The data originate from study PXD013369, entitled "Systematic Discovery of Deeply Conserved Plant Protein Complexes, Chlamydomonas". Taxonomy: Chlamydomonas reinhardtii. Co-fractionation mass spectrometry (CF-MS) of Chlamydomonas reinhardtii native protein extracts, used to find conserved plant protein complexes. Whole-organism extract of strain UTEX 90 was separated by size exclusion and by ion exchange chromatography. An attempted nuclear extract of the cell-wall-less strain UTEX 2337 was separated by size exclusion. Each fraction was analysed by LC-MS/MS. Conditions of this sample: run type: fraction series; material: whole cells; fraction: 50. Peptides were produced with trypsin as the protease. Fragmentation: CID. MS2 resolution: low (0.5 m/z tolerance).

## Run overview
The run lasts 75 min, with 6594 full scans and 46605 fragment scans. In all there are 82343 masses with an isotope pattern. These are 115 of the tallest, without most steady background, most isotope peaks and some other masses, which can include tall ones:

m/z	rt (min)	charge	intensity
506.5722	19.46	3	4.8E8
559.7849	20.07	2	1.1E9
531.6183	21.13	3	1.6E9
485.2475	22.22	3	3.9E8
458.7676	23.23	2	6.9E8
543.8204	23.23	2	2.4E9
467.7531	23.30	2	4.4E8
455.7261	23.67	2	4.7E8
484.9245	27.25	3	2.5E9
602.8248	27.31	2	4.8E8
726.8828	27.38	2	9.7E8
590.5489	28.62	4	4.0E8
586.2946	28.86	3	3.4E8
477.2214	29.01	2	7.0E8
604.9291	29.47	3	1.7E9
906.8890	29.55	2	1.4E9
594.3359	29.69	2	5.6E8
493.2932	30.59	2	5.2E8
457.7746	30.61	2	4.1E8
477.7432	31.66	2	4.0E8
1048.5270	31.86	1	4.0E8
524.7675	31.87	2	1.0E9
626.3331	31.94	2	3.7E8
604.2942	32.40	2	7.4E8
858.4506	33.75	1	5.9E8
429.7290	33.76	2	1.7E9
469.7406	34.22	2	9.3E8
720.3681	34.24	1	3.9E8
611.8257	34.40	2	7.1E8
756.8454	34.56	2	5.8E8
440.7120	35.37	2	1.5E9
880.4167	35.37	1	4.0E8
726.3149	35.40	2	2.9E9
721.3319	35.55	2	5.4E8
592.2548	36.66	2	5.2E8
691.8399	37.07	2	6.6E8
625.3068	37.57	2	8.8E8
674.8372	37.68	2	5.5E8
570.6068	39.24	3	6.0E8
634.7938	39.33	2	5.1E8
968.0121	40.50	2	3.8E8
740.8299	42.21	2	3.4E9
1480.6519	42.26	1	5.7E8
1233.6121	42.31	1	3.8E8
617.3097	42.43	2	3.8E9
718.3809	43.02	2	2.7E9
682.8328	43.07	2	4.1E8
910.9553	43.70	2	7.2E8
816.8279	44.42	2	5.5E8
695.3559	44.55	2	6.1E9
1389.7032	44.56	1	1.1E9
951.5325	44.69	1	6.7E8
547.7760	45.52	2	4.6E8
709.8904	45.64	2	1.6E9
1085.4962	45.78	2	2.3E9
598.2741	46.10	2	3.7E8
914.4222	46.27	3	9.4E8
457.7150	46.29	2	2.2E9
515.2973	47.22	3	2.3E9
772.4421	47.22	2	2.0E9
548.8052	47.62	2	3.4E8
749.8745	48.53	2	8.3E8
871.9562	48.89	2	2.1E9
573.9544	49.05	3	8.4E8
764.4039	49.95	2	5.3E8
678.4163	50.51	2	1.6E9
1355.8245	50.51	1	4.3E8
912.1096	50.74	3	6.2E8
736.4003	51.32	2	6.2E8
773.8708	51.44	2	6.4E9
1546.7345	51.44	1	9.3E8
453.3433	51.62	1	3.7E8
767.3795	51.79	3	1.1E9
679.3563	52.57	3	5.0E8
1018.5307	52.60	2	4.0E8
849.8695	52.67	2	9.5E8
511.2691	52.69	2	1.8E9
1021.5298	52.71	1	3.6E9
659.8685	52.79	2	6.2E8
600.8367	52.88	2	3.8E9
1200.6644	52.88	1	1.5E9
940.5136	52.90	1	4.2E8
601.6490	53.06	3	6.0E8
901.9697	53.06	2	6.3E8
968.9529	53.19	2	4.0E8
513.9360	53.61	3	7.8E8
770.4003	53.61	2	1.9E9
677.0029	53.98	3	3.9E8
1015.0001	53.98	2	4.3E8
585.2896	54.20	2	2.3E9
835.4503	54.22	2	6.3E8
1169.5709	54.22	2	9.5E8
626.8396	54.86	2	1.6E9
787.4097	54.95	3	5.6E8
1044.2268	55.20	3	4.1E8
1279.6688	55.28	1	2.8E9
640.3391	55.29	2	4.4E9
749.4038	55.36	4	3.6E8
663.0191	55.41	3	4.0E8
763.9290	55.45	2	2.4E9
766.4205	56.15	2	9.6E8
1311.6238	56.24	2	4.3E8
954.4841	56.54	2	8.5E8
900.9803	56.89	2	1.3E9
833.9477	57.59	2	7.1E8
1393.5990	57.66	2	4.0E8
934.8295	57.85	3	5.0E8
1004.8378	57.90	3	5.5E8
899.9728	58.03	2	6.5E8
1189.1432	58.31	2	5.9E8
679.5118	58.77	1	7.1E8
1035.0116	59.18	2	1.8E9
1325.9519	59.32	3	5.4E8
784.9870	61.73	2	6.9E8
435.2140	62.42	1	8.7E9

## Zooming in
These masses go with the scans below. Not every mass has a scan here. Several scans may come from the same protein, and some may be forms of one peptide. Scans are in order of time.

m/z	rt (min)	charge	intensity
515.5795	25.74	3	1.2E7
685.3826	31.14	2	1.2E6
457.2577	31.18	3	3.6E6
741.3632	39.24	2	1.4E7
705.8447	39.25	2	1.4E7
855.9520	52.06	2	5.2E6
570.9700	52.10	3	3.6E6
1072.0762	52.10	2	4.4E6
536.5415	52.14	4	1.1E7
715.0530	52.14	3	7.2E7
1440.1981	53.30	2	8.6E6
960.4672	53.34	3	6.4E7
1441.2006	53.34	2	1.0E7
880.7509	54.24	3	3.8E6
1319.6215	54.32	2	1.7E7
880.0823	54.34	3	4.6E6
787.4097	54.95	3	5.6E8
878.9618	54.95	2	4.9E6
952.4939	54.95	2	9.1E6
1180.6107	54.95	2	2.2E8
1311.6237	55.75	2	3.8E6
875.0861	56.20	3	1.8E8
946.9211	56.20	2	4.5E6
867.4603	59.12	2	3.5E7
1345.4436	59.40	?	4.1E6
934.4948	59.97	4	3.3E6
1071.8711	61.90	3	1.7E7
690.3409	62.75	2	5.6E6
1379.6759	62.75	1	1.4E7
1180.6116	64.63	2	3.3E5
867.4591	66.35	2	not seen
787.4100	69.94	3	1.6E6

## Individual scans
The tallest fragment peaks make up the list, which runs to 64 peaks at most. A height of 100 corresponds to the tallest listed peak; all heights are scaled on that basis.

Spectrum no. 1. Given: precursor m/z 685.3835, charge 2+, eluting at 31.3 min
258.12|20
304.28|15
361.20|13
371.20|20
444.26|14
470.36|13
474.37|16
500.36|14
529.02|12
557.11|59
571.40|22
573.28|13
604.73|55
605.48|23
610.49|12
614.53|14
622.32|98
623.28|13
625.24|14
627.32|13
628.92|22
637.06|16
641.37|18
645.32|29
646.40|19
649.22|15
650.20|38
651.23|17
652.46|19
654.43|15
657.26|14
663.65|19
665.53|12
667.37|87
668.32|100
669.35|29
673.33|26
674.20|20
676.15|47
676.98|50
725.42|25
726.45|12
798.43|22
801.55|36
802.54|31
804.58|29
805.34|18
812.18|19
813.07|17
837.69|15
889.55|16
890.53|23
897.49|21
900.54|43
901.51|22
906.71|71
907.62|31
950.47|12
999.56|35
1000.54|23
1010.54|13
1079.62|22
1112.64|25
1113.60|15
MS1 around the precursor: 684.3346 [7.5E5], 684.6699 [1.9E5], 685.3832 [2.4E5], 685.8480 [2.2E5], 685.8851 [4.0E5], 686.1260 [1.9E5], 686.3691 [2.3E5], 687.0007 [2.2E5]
Ranking:
- AWLVVRPQESGK 0.99
Fragment matches: y6 at 645.32; y7 +R at 801.55; y8 +V at 900.54; y9 +V at 999.56; y9++ at 500.36; y10 +L at 1112.64; y10++ at 557.11; y11++ +W at 650.20; b2 +AW at 258.12; b3 +L at 371.20; b4 +V at 470.36; b6 +VR at 725.42; b8 +PQ at 950.47; b9 +E at 1079.62; y6-H2O at 627.32; b7-H2O at 804.58; p-H2O++ at 676.15; b6 isotope at 726.45; y8 isotope at 901.51; y9 isotope at 1000.54; y10 isotope at 1113.60

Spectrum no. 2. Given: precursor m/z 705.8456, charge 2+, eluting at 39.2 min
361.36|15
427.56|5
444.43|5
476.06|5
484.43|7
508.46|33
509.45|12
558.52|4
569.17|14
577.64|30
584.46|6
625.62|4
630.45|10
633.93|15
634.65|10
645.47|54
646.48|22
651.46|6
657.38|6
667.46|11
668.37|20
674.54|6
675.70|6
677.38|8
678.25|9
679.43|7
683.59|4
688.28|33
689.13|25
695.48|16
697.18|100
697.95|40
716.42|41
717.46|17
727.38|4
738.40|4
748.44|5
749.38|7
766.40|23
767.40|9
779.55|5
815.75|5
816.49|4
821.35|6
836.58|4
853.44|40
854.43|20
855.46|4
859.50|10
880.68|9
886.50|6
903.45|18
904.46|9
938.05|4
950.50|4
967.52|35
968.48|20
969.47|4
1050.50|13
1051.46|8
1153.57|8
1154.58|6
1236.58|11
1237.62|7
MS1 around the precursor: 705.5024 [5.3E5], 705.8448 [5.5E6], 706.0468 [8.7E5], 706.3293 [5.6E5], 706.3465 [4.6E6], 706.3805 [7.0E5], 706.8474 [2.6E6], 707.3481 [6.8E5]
Ranking:
- GSLWNHAHFWR 0.99
Fragment matches: y2 +WR at 361.36; y3 +F at 508.46; y4 +H at 645.47; y5 +A at 716.42; y6 +H at 853.44; y7 +N at 967.52; y7++ at 484.43; y8 +W at 1153.57; y8++ at 577.64; y9++ +L at 633.93; b6 at 695.48; b7 +A at 766.40; b8 +H at 903.45; b9 +F at 1050.50; b10 +W at 1236.58; y7-NH3 at 950.50; y10-H2O++ at 668.37; b6-NH3 at 678.25; b7-H2O at 748.44; b7-NH3 at 749.38; b8-NH3 at 886.50; a7 at 738.40; b6-H2O or y10++ at 677.38; p-H2O++ at 697.18; y3 isotope at 509.45; y4 isotope at 646.48; y5 isotope at 717.46; b7 isotope at 767.40; y6 isotope at 854.43; b8 isotope at 904.46; y7 isotope at 968.48; b9 isotope at 1051.46; y8 isotope at 1154.58; b10 isotope at 1237.62

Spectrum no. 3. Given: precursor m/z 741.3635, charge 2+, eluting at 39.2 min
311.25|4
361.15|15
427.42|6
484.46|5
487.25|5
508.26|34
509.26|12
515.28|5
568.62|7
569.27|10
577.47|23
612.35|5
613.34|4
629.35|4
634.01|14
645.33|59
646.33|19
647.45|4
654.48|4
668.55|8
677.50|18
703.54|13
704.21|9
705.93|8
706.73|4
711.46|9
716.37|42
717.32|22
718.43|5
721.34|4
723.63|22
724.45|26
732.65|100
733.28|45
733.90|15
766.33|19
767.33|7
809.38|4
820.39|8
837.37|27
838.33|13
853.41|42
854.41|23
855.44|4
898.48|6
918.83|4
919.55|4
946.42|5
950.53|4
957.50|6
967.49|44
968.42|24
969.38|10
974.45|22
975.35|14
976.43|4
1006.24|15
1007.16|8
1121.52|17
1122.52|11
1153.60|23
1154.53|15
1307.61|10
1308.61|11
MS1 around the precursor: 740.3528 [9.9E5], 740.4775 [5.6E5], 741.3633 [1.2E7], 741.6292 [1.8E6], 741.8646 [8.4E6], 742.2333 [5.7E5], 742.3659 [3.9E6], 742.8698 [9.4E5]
Relative to scan 2, this peptide measures about 71.04 Da heavier. The two peak together, so the shorter may have broken off the longer in the ion source. Recurring here: that scan's y4, y5, y6, y7, y7++, y8, y8++ and y9++. Moved by the same mass: scan 2's b6 to 766.33 (b7 here), b7 to 837.37 (b8 here), b8 to 974.45 (b9 here), b9 to 1121.52 (b10 here), b10 to 1307.61 (b11 here).
Ranking:
- AGSLWNHAHFWR 0.99
Fragment matches: y2 +WR at 361.15; y3 +F at 508.26; y4 +H at 645.33; y5 +A at 716.37; y6 +H at 853.41; y6++ at 427.42; y7 +N at 967.49; y7++ at 484.46; y8 +W at 1153.60; y8++ at 577.47; y9++ +L at 634.01; y10++ +S at 677.50; y11++ +G at 705.93; b5 at 515.28; b6 +N at 629.35; b7 +H at 766.33; b8 +A at 837.37; b9 +H at 974.45; b10 +F at 1121.52; b11 +W at 1307.61; y7-NH3 at 950.53; b4-H2O at 311.25; b6-NH3 at 612.35; b8-NH3 at 820.39; b9-NH3 at 957.50; a5 at 487.25; a8 at 809.38; a9 at 946.42; p-H2O++ at 732.65; p-NH3++ at 733.28; y3 isotope at 509.26; y4 isotope at 646.33; y5 isotope at 717.32; b7 isotope at 767.33; b8 isotope at 838.33; y6 isotope at 854.41; y7 isotope at 968.42; b9 isotope at 975.35; b10 isotope at 1122.52; y8 isotope at 1154.53

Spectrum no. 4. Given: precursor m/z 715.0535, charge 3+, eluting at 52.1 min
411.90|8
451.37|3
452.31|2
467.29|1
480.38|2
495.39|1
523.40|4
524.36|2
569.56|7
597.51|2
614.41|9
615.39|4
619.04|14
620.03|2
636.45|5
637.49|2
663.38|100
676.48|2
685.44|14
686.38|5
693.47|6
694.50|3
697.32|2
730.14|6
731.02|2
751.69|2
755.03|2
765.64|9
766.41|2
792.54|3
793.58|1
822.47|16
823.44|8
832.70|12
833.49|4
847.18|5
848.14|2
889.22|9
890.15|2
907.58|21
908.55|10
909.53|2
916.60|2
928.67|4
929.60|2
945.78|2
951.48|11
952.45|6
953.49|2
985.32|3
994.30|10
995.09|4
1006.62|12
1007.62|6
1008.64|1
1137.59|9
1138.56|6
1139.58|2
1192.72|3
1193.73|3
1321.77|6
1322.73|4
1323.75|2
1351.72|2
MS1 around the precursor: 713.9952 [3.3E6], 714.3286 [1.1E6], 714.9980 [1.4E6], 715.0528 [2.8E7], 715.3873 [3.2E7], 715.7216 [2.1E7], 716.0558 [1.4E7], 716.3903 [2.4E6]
Ranking:
- RGVPILGVDVWEHAYYLR 0.99
Fragment matches: y3 +YLR at 451.37; y4 +Y at 614.41; y5 +A at 685.44; y6 +H at 822.47; y6++ at 411.90; y7 +E at 951.48; y8 +W at 1137.59; y9++ +V at 619.04; y10 +D at 1351.72; y17++ at 994.30; y17+++ at 663.38; b5 at 523.40; b6 +L at 636.45; b7 +G at 693.47; b8 +V at 792.54; b9 +D at 907.58; b10 +V at 1006.62; b11 +W at 1192.72; b12 +E at 1321.77; b13++ +H at 730.14; b14++ +A at 765.64; b15++ +Y at 847.18; b16++ +Y at 928.67; b5 isotope at 524.36; y4 isotope at 615.39; b6 isotope at 637.49; y5 isotope at 686.38; b7 isotope at 694.50; b8 isotope at 793.58; y6 isotope at 823.44; b9 isotope at 908.55; y7 isotope at 952.45; b10 isotope at 1007.62; y8 isotope at 1138.56; b11 isotope at 1193.73; b12 isotope at 1322.73

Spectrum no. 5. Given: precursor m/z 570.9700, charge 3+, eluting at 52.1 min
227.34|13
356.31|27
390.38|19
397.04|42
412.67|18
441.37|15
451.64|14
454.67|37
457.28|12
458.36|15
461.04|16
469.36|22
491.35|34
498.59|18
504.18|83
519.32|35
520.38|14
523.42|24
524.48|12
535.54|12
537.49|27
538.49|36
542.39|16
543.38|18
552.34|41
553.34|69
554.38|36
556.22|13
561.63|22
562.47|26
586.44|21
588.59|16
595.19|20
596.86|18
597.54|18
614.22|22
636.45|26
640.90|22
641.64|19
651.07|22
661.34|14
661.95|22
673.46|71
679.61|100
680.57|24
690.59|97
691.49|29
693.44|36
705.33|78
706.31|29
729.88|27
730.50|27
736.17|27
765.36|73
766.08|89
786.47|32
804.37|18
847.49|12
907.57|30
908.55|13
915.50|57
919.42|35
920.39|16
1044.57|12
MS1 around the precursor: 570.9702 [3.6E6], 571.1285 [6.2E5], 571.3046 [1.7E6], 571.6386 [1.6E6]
Relative to scan 4, this peptide measures about 432.25 Da lighter. Recurring here: that scan's b5, b6, b7, b9, b13++ and b14++. Shifted by that mass: scan 4's y7 to 519.32 (y4 here), y8 to 705.33 (y5 here), y10 to 919.42 (y7 here).
Ranking:
- RGVPILGVDVWEHAY 0.99
Fragment matches: y4 at 519.32; y5 +W at 705.33; y6 +V at 804.37; y7 +D at 919.42; y9++ +GV at 538.49; b5 at 523.42; b6 +L at 636.45; b7 +G at 693.44; b8++ +V at 397.04; b9 +D at 907.57; b9++ at 454.67; b10++ +V at 504.18; b11++ +W at 596.86; b12++ +E at 661.34; b13++ +H at 729.88; b14++ +A at 765.36; y4 isotope at 520.38; y5 isotope at 706.31; b9 isotope at 908.55; y7 isotope at 920.39

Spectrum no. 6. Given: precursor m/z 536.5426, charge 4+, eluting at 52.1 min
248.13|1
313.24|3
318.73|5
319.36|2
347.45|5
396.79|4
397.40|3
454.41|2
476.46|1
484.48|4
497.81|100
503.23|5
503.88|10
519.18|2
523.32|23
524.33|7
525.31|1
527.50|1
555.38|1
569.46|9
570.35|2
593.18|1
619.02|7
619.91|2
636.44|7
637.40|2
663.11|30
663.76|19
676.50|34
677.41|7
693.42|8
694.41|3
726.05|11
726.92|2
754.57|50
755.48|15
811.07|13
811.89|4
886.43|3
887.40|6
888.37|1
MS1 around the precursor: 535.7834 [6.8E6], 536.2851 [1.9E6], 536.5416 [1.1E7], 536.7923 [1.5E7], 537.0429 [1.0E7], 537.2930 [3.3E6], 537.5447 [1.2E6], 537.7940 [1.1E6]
Same neutral mass as scan 4, in a different charge state and at about the same time. The peaks in common include that scan's b5, b6, b7, y9++ and y17+++.
Ranking:
- RGVPILGVDVWEHAYYLR 0.99
Fragment matches: y8++ at 569.46; y9++ +V at 619.02; y10++ +D at 676.50; y11++ +V at 726.05; y11+++ at 484.48; y12++ +G at 754.57; y13++ +L at 811.07; y17+++ at 663.11; b3 +RGV at 313.24; b5 +PI at 523.32; b6 +L at 636.44; b6++ at 318.73; b7 +G at 693.42; b7++ at 347.45; b8++ +V at 396.79; b10++ +DV at 503.88; b5 isotope at 524.33; b6 isotope at 637.40; b7 isotope at 694.41

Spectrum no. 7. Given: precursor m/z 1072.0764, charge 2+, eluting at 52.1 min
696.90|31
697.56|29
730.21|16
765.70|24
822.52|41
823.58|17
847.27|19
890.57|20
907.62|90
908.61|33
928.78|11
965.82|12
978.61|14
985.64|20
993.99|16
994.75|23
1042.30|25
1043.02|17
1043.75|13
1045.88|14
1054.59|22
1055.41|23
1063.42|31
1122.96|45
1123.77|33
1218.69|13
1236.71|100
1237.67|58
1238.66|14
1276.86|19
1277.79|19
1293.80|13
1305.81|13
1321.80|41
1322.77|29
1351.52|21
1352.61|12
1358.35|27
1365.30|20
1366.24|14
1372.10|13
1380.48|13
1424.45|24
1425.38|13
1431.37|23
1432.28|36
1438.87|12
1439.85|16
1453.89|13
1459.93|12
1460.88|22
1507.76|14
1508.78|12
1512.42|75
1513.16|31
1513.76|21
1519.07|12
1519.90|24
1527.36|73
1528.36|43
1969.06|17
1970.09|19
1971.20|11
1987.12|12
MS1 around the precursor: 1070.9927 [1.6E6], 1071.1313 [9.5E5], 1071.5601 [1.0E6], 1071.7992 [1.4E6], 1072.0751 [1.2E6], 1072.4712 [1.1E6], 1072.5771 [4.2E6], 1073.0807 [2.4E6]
Same neutral mass as scan 4, at another charge and at about the same time. Recurring here: that scan's b9, b12, b13++, b14++, b15++, b16++, y6 and y10.
Ranking:
- RGVPILGVDVWEHAYYLR 0.99
Fragment matches: y6 at 822.52; y9 +VWE at 1236.71; y10 +D at 1351.52; y12 +GV at 1507.76; y16++ at 965.82; y17 +G at 1987.12; b9 at 907.62; b12 +VWE at 1321.80; b13++ +H at 730.21; b14++ +A at 765.70; b15++ +Y at 847.27; b16++ +Y at 928.78; b17 +L at 1969.06; y9-H2O at 1218.69; b9-NH3 at 890.57; a12 at 1293.80; p-H2O++ at 1063.42; y6 isotope at 823.58; b9 isotope at 908.61; y9 isotope at 1237.67; b12 isotope at 1322.77; y10 isotope at 1352.61; y12 isotope at 1508.78; b17 isotope at 1970.09

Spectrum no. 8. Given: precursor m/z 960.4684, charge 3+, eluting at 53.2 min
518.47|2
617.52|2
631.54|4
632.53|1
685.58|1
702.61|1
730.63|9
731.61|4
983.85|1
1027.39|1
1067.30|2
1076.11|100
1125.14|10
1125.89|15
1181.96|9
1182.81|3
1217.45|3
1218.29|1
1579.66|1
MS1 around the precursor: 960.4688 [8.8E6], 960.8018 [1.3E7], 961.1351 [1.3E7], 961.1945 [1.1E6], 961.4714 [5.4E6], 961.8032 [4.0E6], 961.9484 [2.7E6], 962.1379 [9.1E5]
Ranking:
- GFELAIVPSPNQDNPLMDGYTTDKTR 0.90
Fragment matches: y20++ at 1125.14; y21++ +I at 1181.96; y22++ +A at 1217.45; b5 at 518.47; b6 +I at 631.54; b7 +V at 730.63; b11 at 1125.89; b6 isotope at 632.53; b7 isotope at 731.61

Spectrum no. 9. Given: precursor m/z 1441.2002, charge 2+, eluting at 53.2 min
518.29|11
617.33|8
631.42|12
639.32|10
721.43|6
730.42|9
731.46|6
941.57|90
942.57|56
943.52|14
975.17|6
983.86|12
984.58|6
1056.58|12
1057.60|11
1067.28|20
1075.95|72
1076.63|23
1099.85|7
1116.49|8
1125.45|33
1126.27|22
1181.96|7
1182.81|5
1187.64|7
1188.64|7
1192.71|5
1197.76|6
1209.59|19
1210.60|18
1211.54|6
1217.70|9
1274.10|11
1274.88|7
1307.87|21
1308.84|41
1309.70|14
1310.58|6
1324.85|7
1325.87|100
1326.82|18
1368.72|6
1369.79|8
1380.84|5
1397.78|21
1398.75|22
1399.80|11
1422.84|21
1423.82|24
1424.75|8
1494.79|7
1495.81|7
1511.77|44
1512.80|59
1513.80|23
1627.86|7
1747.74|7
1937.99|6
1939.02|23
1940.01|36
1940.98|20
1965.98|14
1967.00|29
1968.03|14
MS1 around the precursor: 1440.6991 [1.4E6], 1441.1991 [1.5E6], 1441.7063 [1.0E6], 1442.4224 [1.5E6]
Ranking:
- GFELAIVPSPN(deam)QDNPLMDGYTTDKTR at M+1 0.65
- GFELAIVPSPNQDN(deam)PLMDGYTTDKTR at M+1 0.15
- GFELAIVPSPNQDNPLMDGYTTDKTR at M+2 0.05
Either deamidation, or the instrument picked a heavier isotope.
Fragment matches (top candidate): y6 at 721.43; y8 +GY at 941.57; y9 +D at 1056.58; y10 +M at 1187.64; y12 +PL at 1397.78; y13 +N at 1511.77; y17 at 1967.00; y19++ +PS at 1075.95; y20++ +V at 1125.45; y22++ +AI at 1217.70; y23++ +L at 1274.10; b5 at 518.29; b6 +I at 631.42; b7 +V at 730.42; b13 at 1369.79; b18 at 1940.01; y12-NH3 at 1380.84; y13-NH3 at 1494.79; y17-H2O++ at 975.17; y19-H2O++ at 1067.28; y8 isotope at 942.57; y10 isotope at 1188.64; y12 isotope at 1398.75; y13-NH3 isotope at 1495.81; b18 isotope at 1940.98; y17 isotope at 1968.03

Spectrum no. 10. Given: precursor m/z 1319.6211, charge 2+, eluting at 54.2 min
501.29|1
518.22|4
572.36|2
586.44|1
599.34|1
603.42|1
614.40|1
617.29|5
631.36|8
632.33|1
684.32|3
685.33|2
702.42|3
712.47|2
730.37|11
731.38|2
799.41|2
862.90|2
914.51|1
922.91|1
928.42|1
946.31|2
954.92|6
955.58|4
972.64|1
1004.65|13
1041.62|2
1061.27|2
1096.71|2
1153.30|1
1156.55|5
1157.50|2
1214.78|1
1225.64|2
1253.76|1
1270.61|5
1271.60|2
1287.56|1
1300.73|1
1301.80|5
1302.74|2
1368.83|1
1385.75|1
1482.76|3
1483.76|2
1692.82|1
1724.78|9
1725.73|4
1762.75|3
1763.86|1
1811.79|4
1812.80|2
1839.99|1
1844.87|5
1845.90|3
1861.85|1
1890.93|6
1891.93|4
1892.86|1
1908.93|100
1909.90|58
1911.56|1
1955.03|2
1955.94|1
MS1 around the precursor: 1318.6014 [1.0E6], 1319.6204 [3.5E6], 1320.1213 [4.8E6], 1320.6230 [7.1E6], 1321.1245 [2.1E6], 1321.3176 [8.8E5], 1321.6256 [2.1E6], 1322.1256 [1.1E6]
Against scan 8, the neutral mass is about 241.16 Da lighter. Shared peaks include that scan's b5, b6 and b7. Shifted by that mass, divided by the ion's charge: that scan's y20++ to 1004.65 (y18++ here).
Ranking:
- GFELAIVPSPNQDNPLM(ox)DGYTTDK 0.99
Fragment matches: y6 at 684.32; y8 +M(ox)D at 946.31; y10 +PL at 1156.55; y11 +N at 1270.61; y15 at 1724.78; y16 +S at 1811.79; y17 +P at 1908.93; y17++ at 954.92; y18++ +V at 1004.65; b5 at 518.22; b6 +I at 631.36; b7 +V at 730.37; b14 at 1482.76; y17-H2O at 1890.93; a7 at 702.42; a12 at 1225.64; b6 isotope at 632.33; b7 isotope at 731.38; y10 isotope at 1157.50; y11 isotope at 1271.60; b14 isotope at 1483.76; y15 isotope at 1725.73; y16 isotope at 1812.80; y17-H2O isotope at 1891.93; y17 isotope at 1909.90

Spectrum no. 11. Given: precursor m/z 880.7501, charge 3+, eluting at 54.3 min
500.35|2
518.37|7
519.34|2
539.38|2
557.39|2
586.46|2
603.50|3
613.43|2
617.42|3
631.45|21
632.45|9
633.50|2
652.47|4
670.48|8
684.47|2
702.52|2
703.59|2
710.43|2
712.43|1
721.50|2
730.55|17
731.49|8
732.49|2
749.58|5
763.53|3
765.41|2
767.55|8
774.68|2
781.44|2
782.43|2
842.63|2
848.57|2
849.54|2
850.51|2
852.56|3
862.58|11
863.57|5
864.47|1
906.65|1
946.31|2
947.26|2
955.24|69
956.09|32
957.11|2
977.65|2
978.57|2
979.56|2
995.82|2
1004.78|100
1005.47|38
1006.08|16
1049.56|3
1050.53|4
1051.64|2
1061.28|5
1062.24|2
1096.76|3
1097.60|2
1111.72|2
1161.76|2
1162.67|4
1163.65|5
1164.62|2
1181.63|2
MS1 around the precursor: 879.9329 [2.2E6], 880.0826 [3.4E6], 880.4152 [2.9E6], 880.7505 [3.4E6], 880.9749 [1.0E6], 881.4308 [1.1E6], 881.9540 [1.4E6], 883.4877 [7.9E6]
Ranking:
- GFELAIVPSPNQDNPLM(ox)DGYTTDK at M+2 0.70
- GFELAIVPSPN(deam)QDNPLM(ox)DGYTTDK at M+1 0.10
- GFELAIVPSPNQDN(deam)PLM(ox)DGYTTDK at M+1 0.10
Either deamidation, or the instrument picked a heavier isotope.
Fragment matches (top candidate): y17++ at 955.24; y18++ +V at 1004.78; y19++ +I at 1061.28; y20++ +A at 1096.76; b5 at 518.37; b6 +I at 631.45; b7 +V at 730.55; b5 isotope at 519.34; b6 isotope at 632.45; b7 isotope at 731.49

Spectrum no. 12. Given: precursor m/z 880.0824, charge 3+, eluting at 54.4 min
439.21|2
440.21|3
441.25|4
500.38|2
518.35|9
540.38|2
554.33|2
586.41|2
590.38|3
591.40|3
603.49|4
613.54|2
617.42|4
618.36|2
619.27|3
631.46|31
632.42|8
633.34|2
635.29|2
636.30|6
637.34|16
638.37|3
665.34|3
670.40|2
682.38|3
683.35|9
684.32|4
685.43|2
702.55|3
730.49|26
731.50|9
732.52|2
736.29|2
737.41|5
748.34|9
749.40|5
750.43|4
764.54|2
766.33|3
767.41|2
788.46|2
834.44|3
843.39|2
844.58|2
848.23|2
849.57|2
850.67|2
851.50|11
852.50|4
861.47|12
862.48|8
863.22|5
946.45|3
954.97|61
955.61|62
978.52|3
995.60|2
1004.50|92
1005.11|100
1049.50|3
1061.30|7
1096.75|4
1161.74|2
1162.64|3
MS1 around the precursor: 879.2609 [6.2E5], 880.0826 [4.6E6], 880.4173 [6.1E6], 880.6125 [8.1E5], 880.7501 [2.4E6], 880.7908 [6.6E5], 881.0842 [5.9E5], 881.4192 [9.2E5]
The same neutral mass as scan 10, in a different charge state and at about the same time. The peaks in common include scan 10's b5, b6, b7, y8, y17++ and y18++.
Ranking:
- GFELAIVPSPNQDNPLM(ox)DGYTTDK 0.90
Fragment matches: y8 at 946.45; y17++ at 954.97; y18++ +V at 1004.50; y20++ +AI at 1096.75; b5 at 518.35; b6 +I at 631.46; b7 +V at 730.49; y13-H2O++ at 748.34; b6 isotope at 632.42; b7 isotope at 731.50

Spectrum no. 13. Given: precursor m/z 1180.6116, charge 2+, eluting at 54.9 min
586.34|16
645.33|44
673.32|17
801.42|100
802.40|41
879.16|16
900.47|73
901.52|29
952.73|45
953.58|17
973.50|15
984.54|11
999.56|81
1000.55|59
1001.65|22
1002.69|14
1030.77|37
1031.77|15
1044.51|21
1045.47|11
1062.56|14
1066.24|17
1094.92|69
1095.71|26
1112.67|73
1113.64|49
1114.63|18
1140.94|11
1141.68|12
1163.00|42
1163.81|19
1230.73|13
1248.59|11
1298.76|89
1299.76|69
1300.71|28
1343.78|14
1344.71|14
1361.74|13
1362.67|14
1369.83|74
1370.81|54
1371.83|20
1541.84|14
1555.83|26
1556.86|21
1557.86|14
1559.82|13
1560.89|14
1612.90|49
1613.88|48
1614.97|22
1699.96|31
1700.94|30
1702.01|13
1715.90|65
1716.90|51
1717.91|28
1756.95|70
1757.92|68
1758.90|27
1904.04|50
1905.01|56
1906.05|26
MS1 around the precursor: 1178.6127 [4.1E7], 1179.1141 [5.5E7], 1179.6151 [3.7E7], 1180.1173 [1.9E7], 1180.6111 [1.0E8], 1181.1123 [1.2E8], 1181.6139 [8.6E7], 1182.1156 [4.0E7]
Relative to scan 1, the neutral mass is about 990.46 Da heavier. The peaks in common include scan 1's y6, y7, y8, y9 and y10. Moved by the same mass: that scan's b2 to 1248.59 (b13 here), b3 to 1361.74 (b14 here), b6 to 1715.90 (b17 here).
Ranking:
- ATGAGVFGSGWAWLVVRPQESGK 0.99
Fragment matches: y6 at 645.33; y7 +R at 801.42; y8 +V at 900.47; y9 +V at 999.56; y10 +L at 1112.67; y11 +W at 1298.76; y12 +A at 1369.83; y13 +W at 1555.83; y14 +G at 1612.90; y15 +S at 1699.96; y16 +G at 1756.95; y16++ at 879.16; y17 +F at 1904.04; y17++ at 952.73; y19++ +GV at 1030.77; y20++ +A at 1066.24; y21++ +G at 1094.92; b12 at 1062.56; b13 +W at 1248.59; b14 +L at 1361.74; b16 +VV at 1559.82; b17 +R at 1715.90; b7-H2O at 586.34; b11-H2O at 973.50; b12-H2O at 1044.51; b14-H2O at 1343.78; b16-H2O at 1541.84; y7 isotope at 802.40; y8 isotope at 901.52; y9 isotope at 1000.55; b12-H2O isotope at 1045.47; y10 isotope at 1113.64; y11 isotope at 1299.76; b14-H2O isotope at 1344.71; b14 isotope at 1362.67; y12 isotope at 1370.81; y13 isotope at 1556.86; b16 isotope at 1560.89; y14 isotope at 1613.88; y15 isotope at 1700.94; b17 isotope at 1716.90; y16 isotope at 1757.92; y17 isotope at 1905.01

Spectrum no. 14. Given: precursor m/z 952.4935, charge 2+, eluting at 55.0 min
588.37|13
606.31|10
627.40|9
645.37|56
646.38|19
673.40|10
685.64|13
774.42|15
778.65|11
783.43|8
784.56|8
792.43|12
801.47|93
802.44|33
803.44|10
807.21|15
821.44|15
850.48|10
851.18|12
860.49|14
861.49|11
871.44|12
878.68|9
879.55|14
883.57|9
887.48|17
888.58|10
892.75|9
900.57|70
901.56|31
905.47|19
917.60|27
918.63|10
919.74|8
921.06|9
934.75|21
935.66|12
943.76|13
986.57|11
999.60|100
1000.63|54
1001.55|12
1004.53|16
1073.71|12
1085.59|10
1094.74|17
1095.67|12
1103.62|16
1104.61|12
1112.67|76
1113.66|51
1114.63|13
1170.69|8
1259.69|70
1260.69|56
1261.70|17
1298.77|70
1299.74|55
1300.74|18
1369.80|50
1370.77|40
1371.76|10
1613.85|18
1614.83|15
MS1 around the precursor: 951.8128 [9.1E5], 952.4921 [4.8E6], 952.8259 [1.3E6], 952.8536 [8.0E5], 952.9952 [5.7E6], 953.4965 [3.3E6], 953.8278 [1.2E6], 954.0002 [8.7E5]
Relative to scan 13, the neutral mass is about 456.24 Da lighter. The two peak together, so the shorter may have broken off the longer in the ion source. The peaks in common include that scan's y6, y7, y8, y9, y10, y11 and y12. Moved by the same mass: that scan's b12 to 606.31 (b6 here), b13 to 792.43 (b7 here), b14 to 905.47 (b8 here), b16 to 1103.62 (b10 here), b17 to 1259.69 (b11 here).
Ranking:
- FGSGWAWLVVRPQESGK 0.99
Fragment matches: y6 at 645.37; y7 +R at 801.47; y8 +V at 900.57; y9 +V at 999.60; y10 +L at 1112.67; y11 +W at 1298.77; y12 +A at 1369.80; y12++ at 685.64; y13++ +W at 778.65; y14++ +G at 807.21; y15++ +S at 850.48; b6 at 606.31; b7 +W at 792.43; b8 +L at 905.47; b9 +V at 1004.53; b10 +V at 1103.62; b11 +R at 1259.69; b14 +PQE at 1613.85; y7-H2O at 783.43; b6-H2O at 588.37; b7-H2O at 774.42; b8-H2O at 887.48; b9-H2O at 986.57; b10-H2O at 1085.59; p-H2O++ at 943.76; y6 isotope at 646.38; y7 isotope at 802.44; b8-H2O isotope at 888.58; y8 isotope at 901.56; y9 isotope at 1000.63; b10 isotope at 1104.61; y10 isotope at 1113.66; b11 isotope at 1260.69; y11 isotope at 1299.74; y12 isotope at 1370.77; b14 isotope at 1614.83

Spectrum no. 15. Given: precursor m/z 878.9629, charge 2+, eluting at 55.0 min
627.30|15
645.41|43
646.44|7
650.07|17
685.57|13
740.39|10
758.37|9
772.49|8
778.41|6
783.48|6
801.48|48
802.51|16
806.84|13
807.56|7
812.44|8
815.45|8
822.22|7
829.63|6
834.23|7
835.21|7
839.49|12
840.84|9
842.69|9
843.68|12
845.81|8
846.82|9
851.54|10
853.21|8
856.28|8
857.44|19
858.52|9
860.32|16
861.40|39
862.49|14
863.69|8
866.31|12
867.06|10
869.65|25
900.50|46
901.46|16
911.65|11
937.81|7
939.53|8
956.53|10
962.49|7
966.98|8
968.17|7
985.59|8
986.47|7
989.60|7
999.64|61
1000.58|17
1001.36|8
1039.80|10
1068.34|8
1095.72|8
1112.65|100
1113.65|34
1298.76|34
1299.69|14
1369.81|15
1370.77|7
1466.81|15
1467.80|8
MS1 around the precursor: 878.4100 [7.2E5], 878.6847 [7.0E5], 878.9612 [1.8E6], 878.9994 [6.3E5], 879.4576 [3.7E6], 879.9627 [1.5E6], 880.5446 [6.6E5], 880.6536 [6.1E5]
Relative to scan 14, the neutral mass is about 147.06 Da lighter. The two peak together, so the shorter may have broken off the longer in the ion source. Shared peaks include scan 14's y7, y8, y9, y10, y11, y12, y12++ and y13++. Shifted by that mass: that scan's b8 to 758.37 (b7 here), b9 to 857.44 (b8 here), b10 to 956.53 (b9 here), b14 to 1466.81 (b13 here).
Ranking:
- GSGWAWLVVRPQESGK 0.99
Fragment matches: y6 at 645.41; y7 +R at 801.48; y8 +V at 900.50; y9 +V at 999.64; y10 +L at 1112.65; y11 +W at 1298.76; y11++ at 650.07; y12 +A at 1369.81; y12++ at 685.57; y13++ +W at 778.41; b7 at 758.37; b8 +V at 857.44; b9 +V at 956.53; b13 at 1466.81; y7-H2O at 783.48; b6-H2O at 627.30; b7-H2O at 740.39; b8-H2O at 839.49; b9-NH3 at 939.53; y6 isotope at 646.44; y7 isotope at 802.51; b8 isotope at 858.52; y8 isotope at 901.46; y9 isotope at 1000.58; y10 isotope at 1113.65; y11 isotope at 1299.69; y12 isotope at 1370.77; b13 isotope at 1467.80

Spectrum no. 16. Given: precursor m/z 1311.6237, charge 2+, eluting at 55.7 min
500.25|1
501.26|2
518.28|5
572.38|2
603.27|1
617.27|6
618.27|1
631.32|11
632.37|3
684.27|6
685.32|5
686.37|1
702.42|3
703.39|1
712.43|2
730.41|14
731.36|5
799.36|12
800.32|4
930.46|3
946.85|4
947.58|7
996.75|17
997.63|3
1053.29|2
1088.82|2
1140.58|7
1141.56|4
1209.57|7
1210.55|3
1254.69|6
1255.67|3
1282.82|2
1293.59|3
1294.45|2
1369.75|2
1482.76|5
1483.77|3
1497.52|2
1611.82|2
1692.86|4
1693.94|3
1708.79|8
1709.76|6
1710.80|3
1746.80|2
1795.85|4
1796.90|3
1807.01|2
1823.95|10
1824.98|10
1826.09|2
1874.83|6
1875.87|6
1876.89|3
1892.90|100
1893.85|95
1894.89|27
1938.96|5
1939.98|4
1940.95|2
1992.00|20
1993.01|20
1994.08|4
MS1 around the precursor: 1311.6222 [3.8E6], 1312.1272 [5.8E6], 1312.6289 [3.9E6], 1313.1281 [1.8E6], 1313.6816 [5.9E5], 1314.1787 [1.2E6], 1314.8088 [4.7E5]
Compared with scan 12, the neutral mass is about 15.99 Da lighter. Shared peaks include that scan's b5, b6 and b7. Shifted by that mass, divided by the ion's charge: scan 12's y8 to 930.46, y18++ to 996.75.
Ranking:
- GFELAIVPSPNQDNPLMDGYTTDK 0.99
Fragment matches: y6 at 684.27; y7 +D at 799.36; y8 +M at 930.46; y10 +PL at 1140.58; y11 +N at 1254.69; y14 +NQD at 1611.82; y15 +P at 1708.79; y16 +S at 1795.85; y17 +P at 1892.90; y18 +V at 1992.00; y18++ at 996.75; y22++ at 1209.57; b5 at 518.28; b6 +I at 631.32; b7 +V at 730.41; b14 at 1482.76; b16 +PL at 1692.86; b17 +M at 1823.95; b18 +D at 1938.96; y17-H2O at 1874.83; b5-H2O at 500.25; b7-H2O at 712.43; a7 at 702.42; b6 isotope at 632.37; b7 isotope at 731.36; y7 isotope at 800.32; y10 isotope at 1141.56; y11 isotope at 1255.67; b14 isotope at 1483.77; b16 isotope at 1693.94; y15 isotope at 1709.76; y16 isotope at 1796.90; b17 isotope at 1824.98; y17 isotope at 1893.85; b18 isotope at 1939.98; y18 isotope at 1993.01

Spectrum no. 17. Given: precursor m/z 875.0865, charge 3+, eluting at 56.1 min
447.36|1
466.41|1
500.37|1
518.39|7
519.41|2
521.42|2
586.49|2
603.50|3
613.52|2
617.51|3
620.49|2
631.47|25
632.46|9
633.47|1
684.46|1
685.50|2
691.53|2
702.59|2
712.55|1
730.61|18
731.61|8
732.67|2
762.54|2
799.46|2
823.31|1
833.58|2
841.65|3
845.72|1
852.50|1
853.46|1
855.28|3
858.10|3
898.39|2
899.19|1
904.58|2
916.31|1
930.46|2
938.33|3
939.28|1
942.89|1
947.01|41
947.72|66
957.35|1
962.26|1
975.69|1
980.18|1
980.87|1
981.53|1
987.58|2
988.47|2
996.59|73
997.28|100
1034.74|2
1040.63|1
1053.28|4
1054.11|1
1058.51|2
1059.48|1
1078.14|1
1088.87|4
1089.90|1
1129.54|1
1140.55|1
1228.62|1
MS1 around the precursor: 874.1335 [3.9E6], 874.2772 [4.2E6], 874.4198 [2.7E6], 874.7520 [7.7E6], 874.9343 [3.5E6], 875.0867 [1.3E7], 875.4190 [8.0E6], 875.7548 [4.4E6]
Ranking:
- GFELAIVPSPNQDNPLMDGYTTDK at M+1 0.90
Fragment matches: y15++ at 855.28; y17++ +PS at 947.01; y18++ +V at 996.59; y19++ +I at 1053.28; y20++ +A at 1088.87; b5 at 518.39; b6 +I at 631.47; b7 +V at 730.61; y18-H2O++ at 987.58; b6-H2O at 613.52; a6 at 603.50; a7 at 702.59; b5 isotope at 519.41; b6 isotope at 632.46; b7 isotope at 731.61

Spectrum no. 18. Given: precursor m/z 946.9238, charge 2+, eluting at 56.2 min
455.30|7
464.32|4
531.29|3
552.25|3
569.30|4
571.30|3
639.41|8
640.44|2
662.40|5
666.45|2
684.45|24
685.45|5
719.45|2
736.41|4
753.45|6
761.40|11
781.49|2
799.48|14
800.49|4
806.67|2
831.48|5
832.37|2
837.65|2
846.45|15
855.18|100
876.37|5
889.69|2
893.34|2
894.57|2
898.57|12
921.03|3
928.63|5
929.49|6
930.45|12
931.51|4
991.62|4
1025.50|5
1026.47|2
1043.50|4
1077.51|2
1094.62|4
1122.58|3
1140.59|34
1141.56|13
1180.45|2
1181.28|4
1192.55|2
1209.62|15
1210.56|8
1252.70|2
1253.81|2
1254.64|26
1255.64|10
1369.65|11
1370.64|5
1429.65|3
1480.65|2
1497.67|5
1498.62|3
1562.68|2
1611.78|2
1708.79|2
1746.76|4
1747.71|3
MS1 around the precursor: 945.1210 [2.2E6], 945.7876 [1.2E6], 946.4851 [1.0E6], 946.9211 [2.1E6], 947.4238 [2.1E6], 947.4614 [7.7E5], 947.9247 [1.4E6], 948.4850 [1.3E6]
Against scan 16, the neutral mass is about 729.40 Da lighter. Shared peaks include that scan's y6, y7, y8, y10, y11, y14 and y15. Moved by the same mass: that scan's b14 to 753.45 (b7 here), b17 to 1094.62 (b10 here), b18 to 1209.62 (b11 here).
Ranking:
- PSPNQDNPLMDGYTTDK 0.99
Fragment matches: y4 at 464.32; y6 +GY at 684.45; y7 +D at 799.48; y8 +M at 930.45; y9 +L at 1043.50; y10 +P at 1140.59; y11 +N at 1254.64; y12 +D at 1369.65; y13 +Q at 1497.67; y14 +N at 1611.78; y15 +P at 1708.79; y15++ at 855.18; y16++ +S at 898.57; b6 at 639.41; b7 +N at 753.45; b10 +PLM at 1094.62; b11 +D at 1209.62; b13 +GY at 1429.65; b16 +TTD at 1746.76; y6-H2O at 666.45; y7-H2O at 781.49; y9-H2O at 1025.50; y10-H2O at 1122.58; y13-NH3 at 1480.65; b7-NH3 at 736.41; b10-NH3 at 1077.51; b11-NH3 at 1192.55; b6 isotope at 640.44; y7 isotope at 800.49; y8 isotope at 931.51; y10 isotope at 1141.56; b11 isotope at 1210.56; y11 isotope at 1255.64; y12 isotope at 1370.64; y13 isotope at 1498.62; b16 isotope at 1747.71

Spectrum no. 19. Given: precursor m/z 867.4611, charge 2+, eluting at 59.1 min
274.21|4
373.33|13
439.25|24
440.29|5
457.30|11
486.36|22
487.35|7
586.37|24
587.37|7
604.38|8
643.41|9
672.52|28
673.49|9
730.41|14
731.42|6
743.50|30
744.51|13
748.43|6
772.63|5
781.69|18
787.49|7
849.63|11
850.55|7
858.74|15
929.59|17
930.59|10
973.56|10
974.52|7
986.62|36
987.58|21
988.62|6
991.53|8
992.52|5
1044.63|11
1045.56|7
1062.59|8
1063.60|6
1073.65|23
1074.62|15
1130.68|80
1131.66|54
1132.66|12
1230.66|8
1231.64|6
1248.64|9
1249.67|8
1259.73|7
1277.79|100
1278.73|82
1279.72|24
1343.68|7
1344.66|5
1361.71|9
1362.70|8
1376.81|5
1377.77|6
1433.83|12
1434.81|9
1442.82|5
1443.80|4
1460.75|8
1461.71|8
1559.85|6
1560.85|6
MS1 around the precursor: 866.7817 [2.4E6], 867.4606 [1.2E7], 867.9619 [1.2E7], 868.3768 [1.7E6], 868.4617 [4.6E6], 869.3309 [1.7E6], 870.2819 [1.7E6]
Against scan 13, this peptide measures about 626.30 Da lighter. Recurring here: that scan's b12, b13, b14 and b16. Shifted by that mass: that scan's y8 to 274.21 (y2 here), y9 to 373.33 (y3 here), y10 to 486.36 (y4 here), y11 to 672.52 (y5 here), y12 to 743.50 (y6 here).
Ranking:
- ATGAGVFGSGWAWLVVR 0.99
Fragment matches: y2 +VR at 274.21; y3 +V at 373.33; y4 +L at 486.36; y5 +W at 672.52; y6 +A at 743.50; y7 +W at 929.59; y8 +G at 986.62; y9 +S at 1073.65; y10 +G at 1130.68; y11 +F at 1277.79; y12 +V at 1376.81; y13 +G at 1433.83; y15++ +GA at 781.69; b6 at 457.30; b7 +F at 604.38; b9 +GS at 748.43; b11 +GW at 991.53; b12 +A at 1062.59; b13 +W at 1248.64; b14 +L at 1361.71; b15 +V at 1460.75; b16 +V at 1559.85; y11-H2O at 1259.73; y15-H2O++ at 772.63; b6-H2O at 439.25; b7-H2O at 586.37; b8-H2O at 643.41; b9-H2O at 730.41; b10-H2O at 787.49; b11-H2O at 973.56; b12-H2O at 1044.63; b13-H2O at 1230.66; b14-H2O at 1343.68; b15-H2O at 1442.82; p-H2O++ at 858.74; y4 isotope at 487.35; y5 isotope at 673.49; y6 isotope at 744.51; y7 isotope at 930.59; y8 isotope at 987.58; b11 isotope at 992.52; b12 isotope at 1063.60; y9 isotope at 1074.62; y10 isotope at 1131.66; b13 isotope at 1249.67; y11 isotope at 1278.73; b14-H2O isotope at 1344.66; b14 isotope at 1362.70; y13 isotope at 1434.81; b15 isotope at 1461.71; b16 isotope at 1560.85

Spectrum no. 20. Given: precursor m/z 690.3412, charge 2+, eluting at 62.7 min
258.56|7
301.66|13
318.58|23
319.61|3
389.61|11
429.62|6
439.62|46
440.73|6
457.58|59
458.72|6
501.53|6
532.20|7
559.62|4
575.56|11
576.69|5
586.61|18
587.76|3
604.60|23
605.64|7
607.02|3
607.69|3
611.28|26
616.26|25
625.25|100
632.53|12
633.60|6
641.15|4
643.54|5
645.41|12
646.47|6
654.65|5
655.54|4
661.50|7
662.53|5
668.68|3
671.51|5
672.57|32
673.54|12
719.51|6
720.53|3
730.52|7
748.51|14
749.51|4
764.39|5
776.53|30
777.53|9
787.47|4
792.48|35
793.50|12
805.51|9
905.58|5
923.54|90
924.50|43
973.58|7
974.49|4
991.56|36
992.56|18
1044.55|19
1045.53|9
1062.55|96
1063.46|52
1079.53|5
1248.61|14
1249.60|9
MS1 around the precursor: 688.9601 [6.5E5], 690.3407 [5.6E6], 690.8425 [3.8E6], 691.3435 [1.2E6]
Against scan 19, this peptide measures about 354.24 Da lighter. The peaks in common include scan 19's b6, b7, b9, b11, b12 and b13. Shifted by that mass: that scan's y5 to 318.58 (y2 here), y6 to 389.61 (y3 here), y7 to 575.56 (y4 here), y8 to 632.53 (y5 here), y9 to 719.51 (y6 here).
Ranking:
- ATGAGVFGSGWAWL 0.99
Fragment matches: y2 +WL at 318.58; y3 +A at 389.61; y4 +W at 575.56; y5 +G at 632.53; y6 +S at 719.51; y7 +G at 776.53; y8 +F at 923.54; y10 +GV at 1079.53; b6 at 457.58; b7 +F at 604.60; b8 +G at 661.50; b9 +S at 748.51; b10 +G at 805.51; b11 +W at 991.56; b12 +A at 1062.55; b13 +W at 1248.61; y8-H2O at 905.58; b7-H2O at 586.61; b8-H2O at 643.54; b9-H2O at 730.52; b10-H2O at 787.47; b11-H2O at 973.58; b12-H2O at 1044.55; b6 isotope at 458.72; y4 isotope at 576.69; b7-H2O isotope at 587.76; b7 isotope at 605.64; y5 isotope at 633.60; b9 isotope at 749.51; y7 isotope at 777.53; y8 isotope at 924.50; b11-H2O isotope at 974.49; b11 isotope at 992.56; b12-H2O isotope at 1045.53; b12 isotope at 1063.46; b13 isotope at 1249.60

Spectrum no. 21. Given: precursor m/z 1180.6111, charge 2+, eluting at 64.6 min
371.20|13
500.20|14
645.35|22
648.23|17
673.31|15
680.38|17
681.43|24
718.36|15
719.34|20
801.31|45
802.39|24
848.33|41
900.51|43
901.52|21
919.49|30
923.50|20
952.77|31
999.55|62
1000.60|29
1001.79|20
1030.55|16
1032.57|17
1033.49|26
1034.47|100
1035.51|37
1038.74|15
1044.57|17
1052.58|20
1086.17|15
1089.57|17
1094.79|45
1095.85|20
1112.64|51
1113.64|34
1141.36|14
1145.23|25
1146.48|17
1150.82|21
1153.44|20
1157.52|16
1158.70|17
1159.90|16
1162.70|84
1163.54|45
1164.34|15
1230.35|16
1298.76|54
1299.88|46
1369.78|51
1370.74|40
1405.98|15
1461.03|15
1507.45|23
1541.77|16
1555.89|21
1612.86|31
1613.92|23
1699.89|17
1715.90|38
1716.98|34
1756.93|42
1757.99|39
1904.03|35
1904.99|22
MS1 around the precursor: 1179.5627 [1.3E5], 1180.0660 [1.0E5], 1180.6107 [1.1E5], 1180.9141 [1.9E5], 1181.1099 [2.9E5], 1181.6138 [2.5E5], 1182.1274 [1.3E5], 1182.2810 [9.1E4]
Same precursor as scan 13, but 10 min later. Recurring here: scan 13's y13, y14, y15, y16, y17, y17++, y19++ and y21++.
Ranking:
- ATGAGVFGSGWAWLVVRPQESGK 0.99
Fragment matches: y6 at 645.35; y7 +R at 801.31; y8 +V at 900.51; y9 +V at 999.55; y10 +L at 1112.64; y11 +W at 1298.76; y12 +A at 1369.78; y13 +W at 1555.89; y14 +G at 1612.86; y15 +S at 1699.89; y16 +G at 1756.93; y17 +F at 1904.03; y17++ at 952.77; y19++ +GV at 1030.55; y21++ +GA at 1094.79; y22++ +T at 1145.23; b17 at 1715.90; b12-H2O at 1044.57; b16-H2O at 1541.77; y7 isotope at 802.39; y8 isotope at 901.52; y9 isotope at 1000.60; y10 isotope at 1113.64; y11 isotope at 1299.88; y12 isotope at 1370.74; y14 isotope at 1613.92; b17 isotope at 1716.98; y16 isotope at 1757.99; y17 isotope at 1904.99

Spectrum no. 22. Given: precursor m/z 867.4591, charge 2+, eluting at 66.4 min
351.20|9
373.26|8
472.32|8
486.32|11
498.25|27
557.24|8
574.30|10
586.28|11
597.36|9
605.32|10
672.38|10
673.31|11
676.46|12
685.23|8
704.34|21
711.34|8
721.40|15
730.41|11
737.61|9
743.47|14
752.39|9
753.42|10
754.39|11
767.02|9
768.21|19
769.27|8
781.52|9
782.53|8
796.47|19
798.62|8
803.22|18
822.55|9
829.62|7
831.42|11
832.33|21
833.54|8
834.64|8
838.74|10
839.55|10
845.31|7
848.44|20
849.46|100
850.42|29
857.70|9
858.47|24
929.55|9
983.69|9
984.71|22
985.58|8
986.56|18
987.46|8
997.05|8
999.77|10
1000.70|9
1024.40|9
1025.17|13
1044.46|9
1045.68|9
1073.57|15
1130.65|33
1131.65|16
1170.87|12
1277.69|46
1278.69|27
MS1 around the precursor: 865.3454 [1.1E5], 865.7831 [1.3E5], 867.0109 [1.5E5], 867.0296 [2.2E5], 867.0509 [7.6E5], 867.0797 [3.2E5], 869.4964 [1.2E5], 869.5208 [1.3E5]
Same precursor as scan 19, but 7 min later. Shared peaks include scan 19's y5, y6, y7, y8, y9, y10, y11 and y15++.
Ranking:
- ATGAGVFGSGWAWLVVR 0.99
Fragment matches: y3 +VVR at 373.26; y4 +L at 486.32; y5 +W at 672.38; y6 +A at 743.47; y7 +W at 929.55; y8 +G at 986.56; y9 +S at 1073.57; y10 +G at 1130.65; y11 +F at 1277.69; y15++ at 781.52; b7-H2O at 586.28; b9-H2O at 730.41; b12-H2O at 1044.46; p-H2O++ at 858.47; y8 isotope at 987.46; y10 isotope at 1131.65; y11 isotope at 1278.69

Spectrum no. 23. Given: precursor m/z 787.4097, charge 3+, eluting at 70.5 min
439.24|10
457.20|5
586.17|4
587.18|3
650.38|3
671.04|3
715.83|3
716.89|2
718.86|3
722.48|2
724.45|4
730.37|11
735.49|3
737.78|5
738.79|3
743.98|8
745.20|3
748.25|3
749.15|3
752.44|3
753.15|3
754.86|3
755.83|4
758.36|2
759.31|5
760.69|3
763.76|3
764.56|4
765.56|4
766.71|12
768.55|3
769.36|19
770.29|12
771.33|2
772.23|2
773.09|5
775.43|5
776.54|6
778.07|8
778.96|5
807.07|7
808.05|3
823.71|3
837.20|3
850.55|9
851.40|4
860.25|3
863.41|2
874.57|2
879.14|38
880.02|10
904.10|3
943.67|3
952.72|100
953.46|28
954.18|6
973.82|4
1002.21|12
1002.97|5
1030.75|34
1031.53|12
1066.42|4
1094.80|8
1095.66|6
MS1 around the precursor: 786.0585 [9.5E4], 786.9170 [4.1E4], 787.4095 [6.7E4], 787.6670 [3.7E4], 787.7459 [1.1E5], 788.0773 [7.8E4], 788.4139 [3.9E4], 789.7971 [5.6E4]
Same neutral mass as scan 21, in a different charge state, but 6 min later. Recurring here: that scan's y17++, y19++ and y21++.
Ranking:
- ATGAGVFGSGWAWLVVRPQESGK 0.90
Fragment matches: y15++ at 850.55; y16++ +G at 879.14; y17++ +F at 952.72; y18++ +V at 1002.21; y19++ +G at 1030.75; y21++ +GA at 1094.80; b6 at 457.20; b9 +FGS at 748.25; y13-H2O++ at 769.36; b6-H2O at 439.24; b9-H2O or y21+++ at 730.37

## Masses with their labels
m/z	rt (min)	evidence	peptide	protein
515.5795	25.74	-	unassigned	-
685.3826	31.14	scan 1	AWLVVRPQESGK	MSD3
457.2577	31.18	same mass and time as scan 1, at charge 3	AWLVVRPQESGK	MSD3
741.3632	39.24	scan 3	AGSLWNHAHFWR	MSD3
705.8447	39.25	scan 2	GSLWNHAHFWR	MSD3
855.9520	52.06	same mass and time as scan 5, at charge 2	RGVPILGVDVWEHAY	MSD3
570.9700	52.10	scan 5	RGVPILGVDVWEHAY	MSD3
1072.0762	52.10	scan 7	RGVPILGVDVWEHAYYLR	MSD3
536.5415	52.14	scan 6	RGVPILGVDVWEHAYYLR	MSD3
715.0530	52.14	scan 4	RGVPILGVDVWEHAYYLR	MSD3
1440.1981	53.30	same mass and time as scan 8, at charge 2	GFELAIVPSPNQDNPLMDGYTTDKTR	MSD3
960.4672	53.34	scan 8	GFELAIVPSPNQDNPLMDGYTTDKTR	MSD3
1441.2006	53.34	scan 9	GFELAIVPSPN(deam)QDNPLMDGYTTDKTR at M+1 (uncertain)	MSD3
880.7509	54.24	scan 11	GFELAIVPSPNQDNPLM(ox)DGYTTDK at M+2 (uncertain)	MSD3
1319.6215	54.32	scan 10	GFELAIVPSPNQDNPLM(ox)DGYTTDK	MSD3
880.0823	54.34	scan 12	GFELAIVPSPNQDNPLM(ox)DGYTTDK	MSD3
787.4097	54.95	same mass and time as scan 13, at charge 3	ATGAGVFGSGWAWLVVRPQESGK	MSD3
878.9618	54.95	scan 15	GSGWAWLVVRPQESGK	MSD3
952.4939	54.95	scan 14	FGSGWAWLVVRPQESGK	MSD3
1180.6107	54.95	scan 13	ATGAGVFGSGWAWLVVRPQESGK	MSD3
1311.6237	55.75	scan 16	GFELAIVPSPNQDNPLMDGYTTDK	MSD3
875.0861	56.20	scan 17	GFELAIVPSPNQDNPLMDGYTTDK at M+1	MSD3
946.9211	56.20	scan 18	PSPNQDNPLMDGYTTDK	MSD3
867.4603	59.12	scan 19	ATGAGVFGSGWAWLVVR	MSD3
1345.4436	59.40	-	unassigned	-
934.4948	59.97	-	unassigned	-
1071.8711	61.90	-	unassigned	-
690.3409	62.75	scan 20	ATGAGVFGSGWAWL	MSD3
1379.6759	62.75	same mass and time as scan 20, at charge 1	ATGAGVFGSGWAWL	MSD3
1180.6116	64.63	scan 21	ATGAGVFGSGWAWLVVRPQESGK	MSD3
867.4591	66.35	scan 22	ATGAGVFGSGWAWLVVR	MSD3
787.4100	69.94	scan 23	ATGAGVFGSGWAWLVVRPQESGK	MSD3

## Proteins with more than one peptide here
- Scans 1, 2, 3, 4, 5, 6, 7, 8, 9, 10, 11, 12, 13, 14, 15, 16, 17, 18, 19, 20, 21, 22 and 23: 13 peptides of superoxide dismutase (MSD3, A8J3M8). These scans cover residues 126-137 and 183-249 of its 287 residues.